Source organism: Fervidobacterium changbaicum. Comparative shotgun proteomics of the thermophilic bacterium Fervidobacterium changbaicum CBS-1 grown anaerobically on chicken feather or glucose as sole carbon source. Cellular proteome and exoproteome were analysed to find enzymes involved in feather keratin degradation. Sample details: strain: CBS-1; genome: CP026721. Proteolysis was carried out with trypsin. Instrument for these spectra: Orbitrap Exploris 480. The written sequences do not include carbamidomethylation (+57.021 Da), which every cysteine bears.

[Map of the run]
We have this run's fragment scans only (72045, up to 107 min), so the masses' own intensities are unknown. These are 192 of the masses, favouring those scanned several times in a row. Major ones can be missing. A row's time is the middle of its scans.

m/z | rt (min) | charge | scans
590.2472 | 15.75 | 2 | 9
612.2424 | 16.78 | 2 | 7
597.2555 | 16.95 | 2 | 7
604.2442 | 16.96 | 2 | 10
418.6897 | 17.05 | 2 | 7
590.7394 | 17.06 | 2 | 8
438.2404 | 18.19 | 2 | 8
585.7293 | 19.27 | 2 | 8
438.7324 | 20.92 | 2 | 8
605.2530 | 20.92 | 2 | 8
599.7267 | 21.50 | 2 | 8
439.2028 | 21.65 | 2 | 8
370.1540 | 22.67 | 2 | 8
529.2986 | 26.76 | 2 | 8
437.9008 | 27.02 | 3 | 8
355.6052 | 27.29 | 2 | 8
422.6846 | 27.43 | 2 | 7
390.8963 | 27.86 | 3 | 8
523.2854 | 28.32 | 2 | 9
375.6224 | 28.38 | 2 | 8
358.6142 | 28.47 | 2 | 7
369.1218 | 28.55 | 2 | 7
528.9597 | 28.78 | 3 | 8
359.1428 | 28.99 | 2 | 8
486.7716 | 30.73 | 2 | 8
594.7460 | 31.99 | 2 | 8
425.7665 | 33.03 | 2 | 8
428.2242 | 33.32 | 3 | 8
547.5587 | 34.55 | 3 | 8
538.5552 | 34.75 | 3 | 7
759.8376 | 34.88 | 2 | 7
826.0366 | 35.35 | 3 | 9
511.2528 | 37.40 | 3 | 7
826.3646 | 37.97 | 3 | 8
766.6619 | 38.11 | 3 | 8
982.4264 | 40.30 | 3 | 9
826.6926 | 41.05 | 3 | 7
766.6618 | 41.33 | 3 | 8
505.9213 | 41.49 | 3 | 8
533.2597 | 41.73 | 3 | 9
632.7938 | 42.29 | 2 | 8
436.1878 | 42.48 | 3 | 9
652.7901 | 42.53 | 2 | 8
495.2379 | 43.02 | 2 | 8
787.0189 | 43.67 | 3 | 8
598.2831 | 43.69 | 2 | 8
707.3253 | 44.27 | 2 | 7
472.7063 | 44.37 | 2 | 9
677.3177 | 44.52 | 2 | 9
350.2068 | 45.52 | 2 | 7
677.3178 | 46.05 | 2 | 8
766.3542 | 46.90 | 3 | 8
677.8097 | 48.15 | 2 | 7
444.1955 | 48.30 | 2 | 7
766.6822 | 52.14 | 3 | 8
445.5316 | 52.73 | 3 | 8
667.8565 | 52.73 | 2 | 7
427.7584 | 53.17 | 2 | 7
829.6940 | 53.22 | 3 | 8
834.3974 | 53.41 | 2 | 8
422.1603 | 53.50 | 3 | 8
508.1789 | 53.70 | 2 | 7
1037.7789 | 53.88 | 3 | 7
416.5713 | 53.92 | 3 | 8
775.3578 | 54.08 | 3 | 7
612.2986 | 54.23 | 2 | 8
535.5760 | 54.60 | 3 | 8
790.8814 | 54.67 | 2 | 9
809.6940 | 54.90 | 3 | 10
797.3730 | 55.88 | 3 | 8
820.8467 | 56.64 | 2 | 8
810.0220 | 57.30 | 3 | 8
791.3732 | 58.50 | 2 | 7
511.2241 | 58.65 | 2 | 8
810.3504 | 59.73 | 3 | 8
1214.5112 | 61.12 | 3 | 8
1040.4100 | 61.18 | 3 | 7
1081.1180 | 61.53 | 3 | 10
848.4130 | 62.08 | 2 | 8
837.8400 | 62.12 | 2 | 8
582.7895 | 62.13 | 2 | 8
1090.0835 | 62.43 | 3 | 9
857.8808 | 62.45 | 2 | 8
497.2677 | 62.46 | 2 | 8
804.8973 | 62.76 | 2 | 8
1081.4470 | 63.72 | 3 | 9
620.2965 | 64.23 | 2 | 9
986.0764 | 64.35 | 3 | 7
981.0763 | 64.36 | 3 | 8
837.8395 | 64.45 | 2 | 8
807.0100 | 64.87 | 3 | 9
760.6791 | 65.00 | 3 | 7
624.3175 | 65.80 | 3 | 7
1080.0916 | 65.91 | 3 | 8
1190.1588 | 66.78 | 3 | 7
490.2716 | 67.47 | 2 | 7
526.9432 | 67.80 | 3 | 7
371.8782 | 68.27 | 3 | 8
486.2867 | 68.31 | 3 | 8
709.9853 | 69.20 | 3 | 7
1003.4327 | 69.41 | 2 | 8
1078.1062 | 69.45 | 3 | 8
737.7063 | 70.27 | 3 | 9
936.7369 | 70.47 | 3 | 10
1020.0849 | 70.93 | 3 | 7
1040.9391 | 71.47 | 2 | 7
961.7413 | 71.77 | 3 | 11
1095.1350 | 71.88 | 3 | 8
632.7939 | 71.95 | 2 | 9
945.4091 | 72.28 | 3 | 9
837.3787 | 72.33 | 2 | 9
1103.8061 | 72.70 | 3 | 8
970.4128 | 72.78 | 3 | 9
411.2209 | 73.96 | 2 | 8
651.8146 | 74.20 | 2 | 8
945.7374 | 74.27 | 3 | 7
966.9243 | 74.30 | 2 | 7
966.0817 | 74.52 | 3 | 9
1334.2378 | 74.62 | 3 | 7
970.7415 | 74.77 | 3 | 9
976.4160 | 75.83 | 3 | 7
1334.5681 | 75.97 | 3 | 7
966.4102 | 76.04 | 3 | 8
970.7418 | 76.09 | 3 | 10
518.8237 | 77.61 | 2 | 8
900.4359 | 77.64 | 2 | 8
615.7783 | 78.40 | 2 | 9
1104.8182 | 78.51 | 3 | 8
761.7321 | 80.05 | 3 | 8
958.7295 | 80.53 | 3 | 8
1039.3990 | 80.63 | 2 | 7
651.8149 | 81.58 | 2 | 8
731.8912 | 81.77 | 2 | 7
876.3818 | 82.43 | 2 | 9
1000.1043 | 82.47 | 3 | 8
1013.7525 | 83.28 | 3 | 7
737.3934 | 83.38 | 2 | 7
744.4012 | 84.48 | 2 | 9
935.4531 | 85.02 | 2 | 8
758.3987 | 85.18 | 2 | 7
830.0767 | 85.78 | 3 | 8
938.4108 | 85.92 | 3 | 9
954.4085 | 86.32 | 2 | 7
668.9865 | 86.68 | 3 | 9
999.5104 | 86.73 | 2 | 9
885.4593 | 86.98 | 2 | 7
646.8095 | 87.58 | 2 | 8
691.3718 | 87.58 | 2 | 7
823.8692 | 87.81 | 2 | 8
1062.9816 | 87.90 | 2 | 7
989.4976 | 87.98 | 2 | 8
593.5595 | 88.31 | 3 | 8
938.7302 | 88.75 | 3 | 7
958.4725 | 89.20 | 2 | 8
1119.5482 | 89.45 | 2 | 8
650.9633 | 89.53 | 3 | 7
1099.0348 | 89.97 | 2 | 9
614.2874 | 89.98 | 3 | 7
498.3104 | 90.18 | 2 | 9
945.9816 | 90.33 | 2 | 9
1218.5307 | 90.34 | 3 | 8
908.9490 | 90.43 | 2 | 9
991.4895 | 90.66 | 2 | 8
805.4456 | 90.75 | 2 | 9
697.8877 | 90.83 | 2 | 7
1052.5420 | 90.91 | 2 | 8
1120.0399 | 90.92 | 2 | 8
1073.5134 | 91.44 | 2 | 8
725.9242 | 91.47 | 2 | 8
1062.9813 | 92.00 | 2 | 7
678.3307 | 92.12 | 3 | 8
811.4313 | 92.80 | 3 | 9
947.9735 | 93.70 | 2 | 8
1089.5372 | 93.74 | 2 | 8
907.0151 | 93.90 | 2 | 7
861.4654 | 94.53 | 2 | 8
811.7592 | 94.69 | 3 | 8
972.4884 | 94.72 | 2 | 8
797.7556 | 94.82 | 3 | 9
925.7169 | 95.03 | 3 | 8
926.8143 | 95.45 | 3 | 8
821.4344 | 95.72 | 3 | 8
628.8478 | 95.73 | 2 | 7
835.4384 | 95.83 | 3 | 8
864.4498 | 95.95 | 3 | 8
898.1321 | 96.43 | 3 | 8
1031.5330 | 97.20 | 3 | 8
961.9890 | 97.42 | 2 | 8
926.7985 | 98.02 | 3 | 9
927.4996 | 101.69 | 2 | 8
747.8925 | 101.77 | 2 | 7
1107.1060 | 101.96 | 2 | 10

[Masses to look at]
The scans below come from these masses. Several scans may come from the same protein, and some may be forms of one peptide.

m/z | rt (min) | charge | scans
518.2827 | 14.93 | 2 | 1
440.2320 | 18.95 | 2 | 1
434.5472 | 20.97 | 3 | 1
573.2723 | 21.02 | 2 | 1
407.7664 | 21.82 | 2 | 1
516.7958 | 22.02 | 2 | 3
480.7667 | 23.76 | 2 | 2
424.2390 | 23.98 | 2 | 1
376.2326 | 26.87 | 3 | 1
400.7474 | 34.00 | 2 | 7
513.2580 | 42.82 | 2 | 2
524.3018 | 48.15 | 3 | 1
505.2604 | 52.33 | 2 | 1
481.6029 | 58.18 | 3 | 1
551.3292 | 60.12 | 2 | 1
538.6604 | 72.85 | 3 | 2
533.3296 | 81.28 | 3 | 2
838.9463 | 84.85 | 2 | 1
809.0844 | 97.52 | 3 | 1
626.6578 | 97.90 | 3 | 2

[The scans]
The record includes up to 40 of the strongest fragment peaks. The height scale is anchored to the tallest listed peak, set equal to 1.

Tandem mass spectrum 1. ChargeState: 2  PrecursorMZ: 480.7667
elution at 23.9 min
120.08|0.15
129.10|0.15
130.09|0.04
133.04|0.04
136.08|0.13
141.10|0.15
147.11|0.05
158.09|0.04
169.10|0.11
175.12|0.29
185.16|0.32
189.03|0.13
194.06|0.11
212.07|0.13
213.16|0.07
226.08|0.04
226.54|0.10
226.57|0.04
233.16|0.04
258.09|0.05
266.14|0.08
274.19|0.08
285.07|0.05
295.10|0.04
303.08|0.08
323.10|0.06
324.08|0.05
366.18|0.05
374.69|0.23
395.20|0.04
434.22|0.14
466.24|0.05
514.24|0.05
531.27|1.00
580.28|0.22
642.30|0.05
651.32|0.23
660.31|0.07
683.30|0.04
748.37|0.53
Assignments: y1 +R at 175.12, y3 +GY at 395.20, y4 +A at 466.24, y5 +N at 580.28, y6 +A at 651.32, y7 +P at 748.37, y7^2+ at 374.69, b2 +IV at 213.16, y1-17 at 158.09, y7-17^2+ at 366.18, a2 at 185.16, internal-PA-28 at 141.10, internal-PA at 169.10, immonium Y at 136.08
Rank 1: IVPANAGYR
Est. probability: 99%
From: YjbQ family protein (CBS1_08030, A0ABX5QT71)

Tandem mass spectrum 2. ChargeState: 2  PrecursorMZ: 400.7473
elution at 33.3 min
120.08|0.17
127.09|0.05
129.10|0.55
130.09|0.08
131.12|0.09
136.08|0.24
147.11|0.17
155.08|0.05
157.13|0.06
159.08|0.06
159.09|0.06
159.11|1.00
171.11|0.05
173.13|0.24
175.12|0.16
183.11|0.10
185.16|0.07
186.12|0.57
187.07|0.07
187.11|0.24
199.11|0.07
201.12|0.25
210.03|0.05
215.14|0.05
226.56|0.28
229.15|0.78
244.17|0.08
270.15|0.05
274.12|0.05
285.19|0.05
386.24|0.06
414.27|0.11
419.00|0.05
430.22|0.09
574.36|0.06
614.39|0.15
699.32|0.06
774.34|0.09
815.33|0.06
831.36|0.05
Assignments: y2 +PL at 229.15, y4 +GK at 414.27, y6 +TV at 614.39, b2 +SV at 187.11, b3-18 at 270.15, a2 at 159.11, internal-VGK at 285.19, internal-TVGK at 386.24
Rank 1: SVTVGKPL
Est. probability: 35%
Not ruled out: another sequence or form (prob. 65%)
From: Bifunctional protein FolD (folD, A0ABX5QSU6), if the peptide is right

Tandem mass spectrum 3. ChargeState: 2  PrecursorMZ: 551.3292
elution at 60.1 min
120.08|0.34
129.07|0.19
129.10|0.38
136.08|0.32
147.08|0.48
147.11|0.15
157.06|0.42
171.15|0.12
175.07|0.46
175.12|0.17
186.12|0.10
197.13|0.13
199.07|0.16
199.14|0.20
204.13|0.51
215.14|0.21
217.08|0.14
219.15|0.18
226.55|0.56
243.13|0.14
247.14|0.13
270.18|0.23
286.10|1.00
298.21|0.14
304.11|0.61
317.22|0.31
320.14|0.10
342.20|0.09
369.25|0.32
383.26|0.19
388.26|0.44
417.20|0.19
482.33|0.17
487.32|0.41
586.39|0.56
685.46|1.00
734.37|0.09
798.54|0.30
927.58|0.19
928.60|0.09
Assignments: y1 +K at 147.11, y2 +G at 204.13, y3 +I at 317.22, y4 +A at 388.26, y5 +V at 487.32, y6 +V at 586.39, y7 +V at 685.46, y8 +I at 798.54, y9 +E at 927.58, b2 +SS at 175.07, b3 +E at 304.11, b4 +I at 417.20, y1-18 at 129.10, y2-18 at 186.12, b2-18 at 157.06, b3-18 at 286.10, a2 at 147.08, internal-VV-28 at 171.15, internal-SE-18 at 199.07, internal-VV at 199.14, internal-EI-28 at 215.14, internal-SE at 217.08, internal-EI at 243.13, internal-VVA at 270.18, internal-VVV at 298.21, internal-EIV at 342.20, internal-VVVA at 369.25, internal-VVAI at 383.26
Rank 1: SSEIVVVAIGK
Est. probability: 99%
From: Bifunctional protein FolD (folD, A0ABX5QSU6)

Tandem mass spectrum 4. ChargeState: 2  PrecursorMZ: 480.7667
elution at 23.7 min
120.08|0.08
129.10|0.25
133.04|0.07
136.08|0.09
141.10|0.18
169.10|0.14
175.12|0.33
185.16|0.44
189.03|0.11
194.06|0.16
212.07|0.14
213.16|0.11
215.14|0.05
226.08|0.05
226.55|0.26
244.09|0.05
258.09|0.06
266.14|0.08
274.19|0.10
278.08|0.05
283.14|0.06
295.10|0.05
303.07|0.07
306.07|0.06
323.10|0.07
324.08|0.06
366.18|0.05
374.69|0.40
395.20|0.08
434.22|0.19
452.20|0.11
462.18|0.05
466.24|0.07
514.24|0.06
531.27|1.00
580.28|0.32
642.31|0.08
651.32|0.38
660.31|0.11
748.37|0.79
Same precursor as scan 1 and at about the same time. Shared peaks include that scan's b2, y1, y3, y4, y5, y6, y7 and y7^2+.
Assignments: y1 +R at 175.12, y3 +GY at 395.20, y4 +A at 466.24, y5 +N at 580.28, y6 +A at 651.32, y7 +P at 748.37, y7^2+ at 374.69, b2 +IV at 213.16, y7-17^2+ at 366.18, a2 at 185.16, internal-PA-28 at 141.10, internal-PA at 169.10, internal-PAN at 283.14, immonium Y at 136.08
Rank 1: IVPANAGYR
Est. probability: 99%
From: YjbQ family protein (CBS1_08030, A0ABX5QT71)

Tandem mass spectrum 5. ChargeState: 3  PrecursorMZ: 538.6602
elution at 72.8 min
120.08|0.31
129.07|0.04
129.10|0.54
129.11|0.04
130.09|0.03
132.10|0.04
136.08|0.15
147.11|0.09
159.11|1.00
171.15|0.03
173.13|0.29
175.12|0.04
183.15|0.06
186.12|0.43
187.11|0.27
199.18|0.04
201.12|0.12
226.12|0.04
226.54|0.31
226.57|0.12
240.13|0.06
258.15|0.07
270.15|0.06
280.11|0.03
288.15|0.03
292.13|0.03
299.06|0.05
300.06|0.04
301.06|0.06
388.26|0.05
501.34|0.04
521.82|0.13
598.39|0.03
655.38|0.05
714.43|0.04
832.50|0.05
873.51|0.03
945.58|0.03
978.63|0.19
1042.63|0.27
Assignments: y1 +K at 147.11, y3 +LQ at 388.26, y4 +L at 501.34, y7 +AM[Oxidation]L at 832.50, y8 +L at 945.58, y9 +P at 1042.63, y9^2+ at 521.82, y13^2+ at 714.43, b2 +SV at 187.11, b3 +T at 288.15, y1-18 at 129.10, y1-17 at 130.09, y2-17 at 258.15, y9-64 at 978.63, b3-18 at 270.15, a2 at 159.11, internal-VT-28 at 173.13, internal-GK at 186.12, internal-VT at 201.12
Rank 1: SVTVGKPLAM[Oxidation]LLLQK
Est. probability: 99%
From: Bifunctional protein FolD (folD, A0ABX5QSU6)

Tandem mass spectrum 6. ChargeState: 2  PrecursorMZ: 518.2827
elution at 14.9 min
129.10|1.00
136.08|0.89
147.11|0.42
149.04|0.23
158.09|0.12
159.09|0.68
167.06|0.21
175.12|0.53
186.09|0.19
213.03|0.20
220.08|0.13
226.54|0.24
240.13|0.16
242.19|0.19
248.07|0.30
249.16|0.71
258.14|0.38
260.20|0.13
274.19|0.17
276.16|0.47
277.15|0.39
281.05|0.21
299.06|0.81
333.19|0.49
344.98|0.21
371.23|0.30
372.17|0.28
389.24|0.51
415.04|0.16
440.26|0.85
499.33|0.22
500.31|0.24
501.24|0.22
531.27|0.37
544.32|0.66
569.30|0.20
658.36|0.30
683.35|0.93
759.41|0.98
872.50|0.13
Assignments: y1 +R at 175.12, y5 at 544.32, y6 +N at 658.36, y7 +T at 759.41, y8 +L at 872.50, b2 +YL at 277.15, y1-17 at 158.09, a2 at 249.16, immonium Y at 136.08
Rank 1: YLTNPSGKR
Est. probability: 99%
From: Bifunctional protein FolD (folD, A0ABX5QSU6)

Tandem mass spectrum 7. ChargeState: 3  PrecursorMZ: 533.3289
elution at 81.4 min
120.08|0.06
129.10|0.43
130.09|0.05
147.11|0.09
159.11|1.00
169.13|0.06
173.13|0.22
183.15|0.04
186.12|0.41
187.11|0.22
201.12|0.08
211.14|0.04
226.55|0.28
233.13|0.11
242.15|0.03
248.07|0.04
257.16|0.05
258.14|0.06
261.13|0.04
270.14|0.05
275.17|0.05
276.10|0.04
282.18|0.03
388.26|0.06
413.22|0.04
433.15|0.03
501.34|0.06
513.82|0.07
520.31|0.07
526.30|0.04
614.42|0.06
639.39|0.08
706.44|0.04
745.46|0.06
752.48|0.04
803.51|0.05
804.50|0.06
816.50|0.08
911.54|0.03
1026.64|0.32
Against scan 5, this peptide measures about 15.99 Da lighter. The peaks in common include scan 5's b2, y1, y3 and y4. Shifted by that mass, divided by the ion's charge: scan 5's y7 to 816.50, y9 to 1026.64, y9^2+ to 513.82, y13^2+ to 706.44.
Assignments: y1 +K at 147.11, y2 +Q at 275.17, y3 +L at 388.26, y4 +L at 501.34, y5 +L at 614.42, y6 +M at 745.46, y7 +A at 816.50, y9 +PL at 1026.64, y9^2+ at 513.82, y13^2+ at 706.44, b2 +SV at 187.11, y1-18 at 129.10, y1-17 at 130.09, y2-18 at 257.16, y2-17 at 258.14, b3-18 at 270.14, a2 at 159.11, internal-VT-28 at 173.13, internal-PL-28 at 183.15, internal-GK at 186.12, internal-VT at 201.12, internal-PL at 211.14, internal-LQ at 242.15, internal-PLA at 282.18, internal-PLAM at 413.22, internal-PLAML at 526.30, internal-PLAMLL at 639.39
Rank 1: SVTVGKPLAMLLLQK
Est. probability: 99%
From: Bifunctional protein FolD (folD, A0ABX5QSU6)

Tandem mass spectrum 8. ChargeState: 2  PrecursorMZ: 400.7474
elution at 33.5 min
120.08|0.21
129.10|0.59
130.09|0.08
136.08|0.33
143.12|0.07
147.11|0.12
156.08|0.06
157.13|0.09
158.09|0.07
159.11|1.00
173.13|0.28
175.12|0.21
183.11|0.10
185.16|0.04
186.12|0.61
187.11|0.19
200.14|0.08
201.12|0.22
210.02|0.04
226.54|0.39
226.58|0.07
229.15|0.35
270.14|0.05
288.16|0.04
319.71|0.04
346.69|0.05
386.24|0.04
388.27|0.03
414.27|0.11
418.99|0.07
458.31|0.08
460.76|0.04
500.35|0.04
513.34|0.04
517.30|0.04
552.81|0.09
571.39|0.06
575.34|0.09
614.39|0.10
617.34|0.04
Compared with scan 5, this peptide measures about 813.48 Da lighter. The peaks in common include scan 5's b2 and b3. Moved by the same mass: that scan's y9 to 229.15 (y2 here).
Assignments: y2 +PL at 229.15, y4 +GK at 414.27, y5 +V at 513.34, y6 +T at 614.39, b2 +SV at 187.11, b3 +T at 288.16, b3-18 at 270.14, a2 at 159.11, internal-TVGK at 386.24
Rank 1: SVTVGKPL
Est. probability: 95%
From: Bifunctional protein FolD (folD, A0ABX5QSU6)

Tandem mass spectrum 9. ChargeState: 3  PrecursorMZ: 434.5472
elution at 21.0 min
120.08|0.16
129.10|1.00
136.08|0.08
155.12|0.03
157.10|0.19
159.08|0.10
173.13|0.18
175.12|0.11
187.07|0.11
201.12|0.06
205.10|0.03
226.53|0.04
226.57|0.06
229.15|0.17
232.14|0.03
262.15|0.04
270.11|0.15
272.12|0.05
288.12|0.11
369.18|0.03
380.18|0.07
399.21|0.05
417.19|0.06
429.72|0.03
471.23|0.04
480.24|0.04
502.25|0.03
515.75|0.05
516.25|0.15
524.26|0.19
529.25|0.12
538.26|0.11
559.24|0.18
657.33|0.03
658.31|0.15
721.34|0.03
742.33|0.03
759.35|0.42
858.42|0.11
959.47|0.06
Assignments: y1 +R at 175.12, y2 +S at 262.15, y3 +H at 399.21, y4 +C at 559.24, y5 +V at 658.31, y6 +T at 759.35, y6^2+ at 380.18, y7 +V at 858.42, y7^2+ at 429.72, y8 +T at 959.47, y8^2+ at 480.24, b2 +GV at 157.10, b3 +D at 272.12, y6-17 at 742.33, y8-18^2+ at 471.23, a2 at 129.10, internal-DA-28 at 159.08, internal-TV-28 at 173.13, internal-DA at 187.07, internal-TV at 201.12, internal-DAT-18 at 270.11, internal-DAT at 288.12
Rank 1: GVDATVTVCHSR
Est. probability: 99%
From: Bifunctional protein FolD (folD, A0ABX5QSU6)

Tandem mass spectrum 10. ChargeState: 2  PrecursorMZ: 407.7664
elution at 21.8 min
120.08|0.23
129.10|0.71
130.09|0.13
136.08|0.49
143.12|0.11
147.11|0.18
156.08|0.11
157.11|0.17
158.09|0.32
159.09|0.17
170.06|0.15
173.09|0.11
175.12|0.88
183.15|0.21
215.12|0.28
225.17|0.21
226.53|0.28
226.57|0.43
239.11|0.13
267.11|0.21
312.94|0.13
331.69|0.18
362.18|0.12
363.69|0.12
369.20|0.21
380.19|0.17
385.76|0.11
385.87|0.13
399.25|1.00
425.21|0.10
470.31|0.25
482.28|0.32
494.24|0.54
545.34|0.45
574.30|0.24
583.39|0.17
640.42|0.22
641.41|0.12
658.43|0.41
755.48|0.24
Assignments: y1 +R at 175.12, y5 at 545.34, y6 +I at 658.43, b4 at 470.31, b5 +I at 583.39, b6 +G at 640.42, y1-18 at 157.11, y1-17 at 158.09, y2-17 at 215.12, y6-17 at 641.41, parent-17^2+ at 399.25
Rank 1: RITVIGR
Est. probability: 99%
From: Bifunctional protein FolD (folD, A0ABX5QSU6)

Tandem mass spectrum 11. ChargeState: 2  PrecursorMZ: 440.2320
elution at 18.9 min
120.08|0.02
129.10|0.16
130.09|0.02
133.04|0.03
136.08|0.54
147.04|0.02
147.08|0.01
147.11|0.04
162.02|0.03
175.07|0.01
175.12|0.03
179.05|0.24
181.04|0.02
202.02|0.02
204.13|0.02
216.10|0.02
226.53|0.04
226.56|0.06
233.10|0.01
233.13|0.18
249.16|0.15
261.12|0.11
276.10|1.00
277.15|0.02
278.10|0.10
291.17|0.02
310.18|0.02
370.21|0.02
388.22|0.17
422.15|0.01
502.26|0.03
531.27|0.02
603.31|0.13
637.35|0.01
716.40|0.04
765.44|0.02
Relative to scan 6, the neutral mass is about 156.10 Da lighter. Shifted by that mass: that scan's y5 to 388.22 (y4 here), y6 to 502.26 (y5 here), y7 to 603.31 (y6 here), y8 to 716.40 (y7 here).
Assignments: y1 +K at 147.11, y2 +G at 204.13, y3 +S at 291.17, y4 +P at 388.22, y5 +N at 502.26, y6 +T at 603.31, y7 +L at 716.40, y1-18 at 129.10, y1-17 at 130.09, y4-18 at 370.21, a2 at 249.16, immonium Y at 136.08
Rank 1: YLTNPSGK
Est. probability: 99%
From: Bifunctional protein FolD (folD, A0ABX5QSU6)

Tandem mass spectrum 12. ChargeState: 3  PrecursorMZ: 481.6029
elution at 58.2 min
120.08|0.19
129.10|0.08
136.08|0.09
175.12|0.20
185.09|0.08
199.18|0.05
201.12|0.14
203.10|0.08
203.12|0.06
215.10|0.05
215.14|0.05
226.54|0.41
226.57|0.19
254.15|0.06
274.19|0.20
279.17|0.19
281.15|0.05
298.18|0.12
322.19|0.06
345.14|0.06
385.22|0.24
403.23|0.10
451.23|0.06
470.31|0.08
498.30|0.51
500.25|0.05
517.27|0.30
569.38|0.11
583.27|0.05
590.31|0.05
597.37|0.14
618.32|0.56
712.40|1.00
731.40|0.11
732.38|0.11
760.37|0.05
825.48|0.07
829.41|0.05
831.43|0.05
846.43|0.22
Assignments: y1 +R at 175.12, y2 +V at 274.19, y3 +E at 403.23, y4 +N at 517.27, y5 +T at 618.32, y6 +I at 731.40, y7 +D at 846.43, b3 +RVE at 385.22, b4 +L at 498.30, b5 +V at 597.37, b6 +D at 712.40, b7 +I at 825.48, y4-17 at 500.25, y7-17 at 829.41, b2-17^2+ at 120.08, a4 at 470.31, a5 at 569.38, internal-VD at 215.10, internal-IT at 215.14, internal-TNE at 345.14
Rank 1: RVELVDITNEVR
Est. probability: 99%
From: YjbQ family protein (CBS1_08030, A0ABX5QT71)

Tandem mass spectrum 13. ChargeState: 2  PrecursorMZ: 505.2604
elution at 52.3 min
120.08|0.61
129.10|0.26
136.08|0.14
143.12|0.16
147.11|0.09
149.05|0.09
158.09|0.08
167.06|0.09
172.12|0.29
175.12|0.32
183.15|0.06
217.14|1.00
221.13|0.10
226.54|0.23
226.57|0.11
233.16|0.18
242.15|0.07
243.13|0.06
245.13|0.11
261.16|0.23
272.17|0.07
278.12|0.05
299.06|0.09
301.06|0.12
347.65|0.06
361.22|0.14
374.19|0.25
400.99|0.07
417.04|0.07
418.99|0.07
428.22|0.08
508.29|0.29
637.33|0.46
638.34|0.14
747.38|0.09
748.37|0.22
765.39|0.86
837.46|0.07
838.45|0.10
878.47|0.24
Assignments: y1 +R at 175.12, y3 +SV at 361.22, y4 +F at 508.29, y5 +E at 637.33, y6 +Q at 765.39, y7 +L at 878.47, b2 +ML at 245.13, y1-17 at 158.09, y6-18 at 747.38, y6-17 at 748.37, y6-18^2+ at 374.19, a2 at 217.14, internal-LQ at 242.15, immonium F at 120.08
Rank 1: MLQEFSVR
Est. probability: 99%
From: YjbQ family protein (CBS1_08030, A0ABX5QT71)

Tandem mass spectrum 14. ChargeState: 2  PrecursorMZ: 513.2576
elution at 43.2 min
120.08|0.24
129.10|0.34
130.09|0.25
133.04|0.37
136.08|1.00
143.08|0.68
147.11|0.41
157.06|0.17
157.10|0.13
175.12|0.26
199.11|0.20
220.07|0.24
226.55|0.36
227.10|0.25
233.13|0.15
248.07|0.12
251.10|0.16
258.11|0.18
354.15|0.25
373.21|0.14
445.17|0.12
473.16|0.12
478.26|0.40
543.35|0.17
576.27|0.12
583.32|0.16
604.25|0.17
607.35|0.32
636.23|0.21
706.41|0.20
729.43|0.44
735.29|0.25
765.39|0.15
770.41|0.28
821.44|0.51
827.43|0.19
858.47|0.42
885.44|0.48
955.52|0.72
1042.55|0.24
Assignments: y1 +R at 175.12, y6 at 765.39, b6-17 at 735.29, a2 at 233.13, immonium F at 120.08
Rank 1: M[Oxidation]LQEFSVR
Est. probability: 90%
From: YjbQ family protein (CBS1_08030, A0ABX5QT71)

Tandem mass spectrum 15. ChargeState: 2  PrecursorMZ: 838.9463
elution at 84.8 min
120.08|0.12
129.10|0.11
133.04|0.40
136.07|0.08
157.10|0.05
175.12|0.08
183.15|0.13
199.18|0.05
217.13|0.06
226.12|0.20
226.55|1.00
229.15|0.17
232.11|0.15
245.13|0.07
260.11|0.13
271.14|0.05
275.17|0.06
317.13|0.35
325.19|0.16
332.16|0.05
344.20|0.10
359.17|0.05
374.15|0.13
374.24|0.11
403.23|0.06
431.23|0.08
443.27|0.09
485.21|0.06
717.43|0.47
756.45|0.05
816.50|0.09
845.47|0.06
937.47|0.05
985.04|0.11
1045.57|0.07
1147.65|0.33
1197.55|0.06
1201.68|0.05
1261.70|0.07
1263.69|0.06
Assignments: y2 +QK at 275.17, y3 +V at 374.24, y6 +PFV at 717.43, y7 +V at 816.50, y10 +PSF at 1147.65, y11 +N at 1261.70, b2 +GV at 157.10, b3 +C at 317.13, a2 at 129.10, internal-PSF at 332.16, internal-FVP at 344.20, internal-VCV at 359.17, internal-CVN at 374.15, internal-PSFV at 431.23, internal-VPFV at 443.27, immonium F at 120.08, immonium C(cam) at 133.04
Rank 1: GVCVNPSFVPFVVQK
Est. probability: 99%
From: Deoxyribose-phosphate aldolase (deoC, A0AAE6CE96)

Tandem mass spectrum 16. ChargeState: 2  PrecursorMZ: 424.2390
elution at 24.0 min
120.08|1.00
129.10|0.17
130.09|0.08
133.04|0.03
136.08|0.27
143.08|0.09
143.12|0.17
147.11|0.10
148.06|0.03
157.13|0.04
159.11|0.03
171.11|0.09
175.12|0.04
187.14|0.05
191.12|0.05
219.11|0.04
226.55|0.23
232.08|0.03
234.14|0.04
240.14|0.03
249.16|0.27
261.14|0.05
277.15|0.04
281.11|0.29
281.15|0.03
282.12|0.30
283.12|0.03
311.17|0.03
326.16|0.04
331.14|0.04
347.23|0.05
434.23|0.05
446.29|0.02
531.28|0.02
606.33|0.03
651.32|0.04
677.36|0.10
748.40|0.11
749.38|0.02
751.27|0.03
Assignments: y1 +K at 147.11, y2 +S at 234.14, y3 +L at 347.23, y4 +V at 446.29, y5 +C at 606.33, y6 +A at 677.36, y7 +A at 748.40, b2 +VA at 171.11, y1-18 at 129.10, y1-17 at 130.09, a2 at 143.12, immonium C(cam) at 133.04
Rank 1: VAACVLSK
Est. probability: 99%
From: Deoxyribose-phosphate aldolase (deoC, A0AAE6CE96)

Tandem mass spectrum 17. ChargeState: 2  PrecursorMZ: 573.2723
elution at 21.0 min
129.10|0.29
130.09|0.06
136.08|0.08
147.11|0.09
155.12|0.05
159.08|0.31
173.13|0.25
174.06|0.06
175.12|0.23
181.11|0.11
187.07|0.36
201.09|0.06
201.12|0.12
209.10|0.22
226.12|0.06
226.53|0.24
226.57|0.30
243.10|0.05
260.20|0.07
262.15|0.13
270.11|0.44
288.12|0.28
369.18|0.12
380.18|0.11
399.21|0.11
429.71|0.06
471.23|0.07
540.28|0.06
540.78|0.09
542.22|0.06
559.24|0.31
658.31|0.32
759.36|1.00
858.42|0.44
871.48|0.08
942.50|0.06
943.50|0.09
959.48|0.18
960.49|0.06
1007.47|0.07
Against scan 9, the neutral mass is about 156.09 Da lighter. Shared peaks include that scan's y3, y4, y5, y6, y6^2+, y7, y7^2+ and y8.
Assignments: y1 +R at 175.12, y2 +S at 262.15, y3 +H at 399.21, y4 +C at 559.24, y5 +V at 658.31, y6 +T at 759.36, y6^2+ at 380.18, y7 +V at 858.42, y7^2+ at 429.71, y8 +T at 959.48, b2 +DA at 187.07, b3 +T at 288.12, y4-17 at 542.22, y8-18^2+ at 471.23, b3-18 at 270.11, b4-18 at 369.18, a2 at 159.08, internal-TV-28 at 173.13, internal-TV at 201.12
Rank 1: DATVTVCHSR
Est. probability: 99%
From: Bifunctional protein FolD (folD, A0ABX5QSU6)

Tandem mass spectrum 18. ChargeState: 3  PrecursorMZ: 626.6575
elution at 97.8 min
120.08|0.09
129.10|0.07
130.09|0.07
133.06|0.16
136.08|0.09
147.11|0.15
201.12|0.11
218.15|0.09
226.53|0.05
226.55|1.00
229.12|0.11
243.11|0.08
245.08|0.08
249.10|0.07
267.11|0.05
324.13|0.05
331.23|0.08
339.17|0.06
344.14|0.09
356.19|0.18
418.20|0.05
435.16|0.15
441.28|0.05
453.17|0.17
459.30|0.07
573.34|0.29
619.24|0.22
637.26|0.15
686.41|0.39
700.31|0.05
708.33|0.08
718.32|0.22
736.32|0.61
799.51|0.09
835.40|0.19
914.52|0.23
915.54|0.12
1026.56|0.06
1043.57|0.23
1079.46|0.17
Assignments: y1 +K at 147.11, y2 +A at 218.15, y3 +L at 331.23, y4 +Q at 459.30, y5 +N at 573.34, y6 +I at 686.41, y7 +I at 799.51, y8 +D at 914.52, y9 +E at 1043.57, b2 +EH at 267.11, b4 +AD at 453.17, b6 +PS at 637.26, b7 +V at 736.32, b8 +V at 835.40, b8^2+ at 418.20, b10 +ED at 1079.46, y1-18 at 129.10, y1-17 at 130.09, y2-17 at 201.12, y4-18 at 441.28, y9-17 at 1026.56, b2-18 at 249.10, b4-18 at 435.16, b6-18 at 619.24, b7-18 at 718.32, a7 at 708.33, internal-VE at 229.12, internal-NQ at 243.11, internal-ED at 245.08, internal-HAD at 324.13, internal-VED at 344.14, internal-INQ at 356.19
Rank 1: EHADPSVVEDIINQLAK
Est. probability: 99%
From: YjbQ family protein (CBS1_08030, A0ABX5QT71)

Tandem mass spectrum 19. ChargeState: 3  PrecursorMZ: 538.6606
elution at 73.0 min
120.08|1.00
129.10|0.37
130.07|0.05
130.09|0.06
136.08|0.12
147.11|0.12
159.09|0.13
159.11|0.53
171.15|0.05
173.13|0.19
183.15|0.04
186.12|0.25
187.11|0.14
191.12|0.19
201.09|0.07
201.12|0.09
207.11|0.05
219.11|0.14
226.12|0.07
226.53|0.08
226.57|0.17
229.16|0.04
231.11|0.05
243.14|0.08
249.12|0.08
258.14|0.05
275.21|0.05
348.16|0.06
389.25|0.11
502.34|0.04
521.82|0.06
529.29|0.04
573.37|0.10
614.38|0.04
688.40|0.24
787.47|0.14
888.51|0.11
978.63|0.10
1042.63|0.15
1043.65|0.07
The same precursor as scan 5 and at about the same time. Shared peaks include that scan's b2, y1, y9 and y9^2+.
Assignments: y1 +K at 147.11, y9 at 1042.63, y9^2+ at 521.82, y11^2+ +GK at 614.38, b2 +SV at 187.11, y1-18 at 129.10, y1-17 at 130.09, y2-17 at 258.14, y9-64 at 978.63, a2 at 159.11
Rank 1: SVTVGKPLAM[Oxidation]LLLQK
Est. probability: 90%
From: Bifunctional protein FolD (folD, A0ABX5QSU6)

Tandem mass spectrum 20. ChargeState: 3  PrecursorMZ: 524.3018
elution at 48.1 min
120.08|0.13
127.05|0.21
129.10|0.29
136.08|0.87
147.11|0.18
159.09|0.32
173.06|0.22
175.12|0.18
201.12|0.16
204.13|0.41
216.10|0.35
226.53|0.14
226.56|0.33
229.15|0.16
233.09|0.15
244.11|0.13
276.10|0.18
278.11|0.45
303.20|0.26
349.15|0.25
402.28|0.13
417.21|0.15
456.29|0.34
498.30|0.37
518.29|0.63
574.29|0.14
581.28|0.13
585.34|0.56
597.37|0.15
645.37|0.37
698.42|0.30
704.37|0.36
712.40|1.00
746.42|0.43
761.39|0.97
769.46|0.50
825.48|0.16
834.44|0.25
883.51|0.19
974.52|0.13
Compared with scan 12, the neutral mass is about 128.10 Da heavier. Recurring here: that scan's b4, b5, b6 and b7. Moved by the same mass: that scan's y2 to 402.28 (y3 here), y4 to 645.37 (y5 here), y5 to 746.42 (y6 here), y7 to 974.52 (y8 here).
Assignments: y1 +K at 147.11, y3 +VR at 402.28, y5 +NE at 645.37, y6 +T at 746.42, y8 +DI at 974.52, b4 at 498.30, b5 +V at 597.37, b6 +D at 712.40, b7 +I at 825.48, y1-18 at 129.10, y10-17^2+ at 585.34, b2-17^2+ at 120.08, b12-17^2+ at 704.37, parent-18^3+ at 518.29
Rank 1: RVELVDITNEVRK
Est. probability: 99%
From: YjbQ family protein (CBS1_08030, A0ABX5QT71)

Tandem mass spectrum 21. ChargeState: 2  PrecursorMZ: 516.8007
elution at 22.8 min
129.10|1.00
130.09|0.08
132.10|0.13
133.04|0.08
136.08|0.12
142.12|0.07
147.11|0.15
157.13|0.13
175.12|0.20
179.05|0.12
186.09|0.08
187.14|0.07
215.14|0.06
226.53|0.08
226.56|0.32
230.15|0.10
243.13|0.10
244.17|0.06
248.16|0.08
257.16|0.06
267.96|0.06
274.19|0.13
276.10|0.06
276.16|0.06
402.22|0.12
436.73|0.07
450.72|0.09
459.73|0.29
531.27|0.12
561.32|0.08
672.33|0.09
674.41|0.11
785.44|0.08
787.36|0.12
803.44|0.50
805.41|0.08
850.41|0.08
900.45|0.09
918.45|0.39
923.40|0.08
Assignments: y1 +K at 147.11, y2 +T at 248.16, y5 +AEL at 561.32, y6 +L at 674.41, y7 +E at 803.44, b2 +TK at 230.15, b7 at 785.44, y1-18 at 129.10, y1-17 at 130.09
Rank 1: TKELAELTK
Est. probability: 99%
From: Bifunctional protein FolD (folD, A0ABX5QSU6)

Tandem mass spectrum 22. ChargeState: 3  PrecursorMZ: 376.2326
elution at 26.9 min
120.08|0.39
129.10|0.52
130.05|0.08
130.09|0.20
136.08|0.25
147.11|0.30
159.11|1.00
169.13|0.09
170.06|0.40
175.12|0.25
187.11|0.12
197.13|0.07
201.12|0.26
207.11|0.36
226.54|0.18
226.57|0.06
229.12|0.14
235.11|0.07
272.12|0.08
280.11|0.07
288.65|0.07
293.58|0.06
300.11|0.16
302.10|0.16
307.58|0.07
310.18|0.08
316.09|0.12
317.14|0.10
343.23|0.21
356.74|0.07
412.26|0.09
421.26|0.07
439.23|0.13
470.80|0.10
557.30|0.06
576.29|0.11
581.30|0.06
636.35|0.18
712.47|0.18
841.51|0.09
Assignments: y1 +K at 147.11, y3 +PV at 343.23, y7 at 712.47, y7^2+ at 356.74, y8 +E at 841.51, y8^2+ at 421.26, y9^2+ +V at 470.80, b2 +SV at 187.11, y1-18 at 129.10, y1-17 at 130.09, y8-18^2+ at 412.26, a2 at 159.11
Rank 1: SVVEAAKVPVK
Est. probability: 99%
From: Deoxyribose-phosphate aldolase (deoC, A0AAE6CE96)

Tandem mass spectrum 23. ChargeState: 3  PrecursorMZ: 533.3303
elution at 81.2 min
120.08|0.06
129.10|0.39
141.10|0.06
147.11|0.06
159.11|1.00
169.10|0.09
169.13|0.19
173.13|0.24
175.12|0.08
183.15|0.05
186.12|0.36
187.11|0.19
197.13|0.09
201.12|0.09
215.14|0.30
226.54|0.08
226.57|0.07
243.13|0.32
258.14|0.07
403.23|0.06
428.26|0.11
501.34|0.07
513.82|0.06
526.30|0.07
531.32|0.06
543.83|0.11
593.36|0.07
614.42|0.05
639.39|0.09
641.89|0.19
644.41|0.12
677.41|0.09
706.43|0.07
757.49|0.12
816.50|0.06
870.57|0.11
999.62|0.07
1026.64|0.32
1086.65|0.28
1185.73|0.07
Same precursor as scan 7 and at about the same time. Shared peaks include scan 7's b2, y1, y4, y5, y7, y9, y9^2+ and y13^2+.
Assignments: y1 +K at 147.11, y4 +LLQ at 501.34, y5 +L at 614.42, y7 +AM at 816.50, y9 +PL at 1026.64, y9^2+ at 513.82, y13^2+ at 706.43, b2 +SV at 187.11, y1-18 at 129.10, y2-17 at 258.14, b2-18 at 169.10, a2 at 159.11, internal-PLAMLL at 639.39
Rank 1: SVTVGKPLAMLLLQK
Est. probability: 90%
From: Bifunctional protein FolD (folD, A0ABX5QSU6)
Likely interfering peptide: LEAPVSELLLKVER (3+), giving y1 at 175.12, b2 at 243.13, y3 at 403.23, y4 at 531.32, y5 at 644.41, y6 at 757.49, y7 at 870.57, y8 at 999.62, y9 at 1086.65

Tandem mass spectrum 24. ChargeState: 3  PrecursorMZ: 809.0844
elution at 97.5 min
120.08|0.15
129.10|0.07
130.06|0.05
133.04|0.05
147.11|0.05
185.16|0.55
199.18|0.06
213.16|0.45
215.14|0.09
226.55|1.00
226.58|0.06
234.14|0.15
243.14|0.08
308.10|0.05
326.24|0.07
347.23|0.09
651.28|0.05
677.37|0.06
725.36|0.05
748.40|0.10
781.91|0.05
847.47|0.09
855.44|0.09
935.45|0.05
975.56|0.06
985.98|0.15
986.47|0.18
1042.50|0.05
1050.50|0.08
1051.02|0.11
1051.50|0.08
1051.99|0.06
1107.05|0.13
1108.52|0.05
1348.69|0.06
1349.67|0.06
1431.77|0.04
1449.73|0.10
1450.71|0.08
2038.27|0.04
Against scan 16, this peptide measures about 1577.77 Da heavier. Shared peaks include scan 16's y1, y2, y3, y6 and y7.
Assignments: y1 +K at 147.11, y2 +S at 234.14, y3 +L at 347.23, y6 +ACV at 677.37, y7 +A at 748.40, y8 +V at 847.47, y9 +K at 975.56, y12 +DEE at 1348.69, y13 +T at 1449.73, y13^2+ at 725.36, y14^2+ +L at 781.91, y15^2+ +F at 855.44, y16^2+ +C at 935.45, y17^2+ +T at 985.98, y18^2+ +E at 1050.50, y19^2+ +I at 1107.05, b2 +VI at 213.16, b3 +I at 326.24, y1-18 at 129.10, y4-17^2+ at 215.14, a2 at 185.16, internal-IE at 243.14, immonium F at 120.08, immonium C(cam) at 133.04
Rank 1: VIIETCFLTDEEKVAACVLSK
Est. probability: 99%
From: Deoxyribose-phosphate aldolase (deoC, A0AAE6CE96)

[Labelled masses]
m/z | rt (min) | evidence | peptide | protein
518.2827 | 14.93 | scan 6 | YLTNPSGKR | folD
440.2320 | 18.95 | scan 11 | YLTNPSGK | folD
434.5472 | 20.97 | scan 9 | GVDATVTVCHSR | folD
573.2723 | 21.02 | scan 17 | DATVTVCHSR | folD
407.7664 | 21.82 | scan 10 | RITVIGR | folD
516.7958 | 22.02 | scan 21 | TKELAELTK | folD
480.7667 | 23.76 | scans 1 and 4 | IVPANAGYR | YjbQ family protein (A0ABX5QT71)
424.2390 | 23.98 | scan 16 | VAACVLSK | deoC
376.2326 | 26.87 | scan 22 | SVVEAAKVPVK | deoC
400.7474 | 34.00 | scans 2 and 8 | SVTVGKPL | folD
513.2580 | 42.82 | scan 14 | M[Oxidation]LQEFSVR | YjbQ family protein (A0ABX5QT71)
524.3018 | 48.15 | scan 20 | RVELVDITNEVRK | YjbQ family protein (A0ABX5QT71)
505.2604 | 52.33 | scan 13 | MLQEFSVR | YjbQ family protein (A0ABX5QT71)
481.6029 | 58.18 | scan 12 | RVELVDITNEVR | YjbQ family protein (A0ABX5QT71)
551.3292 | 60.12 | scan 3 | SSEIVVVAIGK | folD
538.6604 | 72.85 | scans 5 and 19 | SVTVGKPLAM[Oxidation]LLLQK | folD
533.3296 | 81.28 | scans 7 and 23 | SVTVGKPLAMLLLQK | folD
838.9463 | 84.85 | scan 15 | GVCVNPSFVPFVVQK | deoC
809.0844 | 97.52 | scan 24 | VIIETCFLTDEEKVAACVLSK | deoC
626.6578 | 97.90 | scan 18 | EHADPSVVEDIINQLAK | YjbQ family protein (A0ABX5QT71)

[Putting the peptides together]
- Scans 1, 4, 12, 13, 14, 18 and 20: 5 peptides of YjbQ family protein (CBS1_08030, A0ABX5QT71). These scans cover residues 1-8, 12-24 and 51-76 of its 132 residues.
- Scans 3, 5, 6, 7, 8, 9, 10, 11, 17, 19, 21 and 23: 9 peptides of Bifunctional protein FolD (folD, A0ABX5QSU6). These scans cover residues 142-203 of its 273 residues. Scan 2 may belong here too.
- Scans 15, 16, 22 and 24: 4 peptides of Deoxyribose-phosphate aldolase (deoC, A0AAE6CE96). These scans cover residues 64-78 and 140-171 of its 249 residues.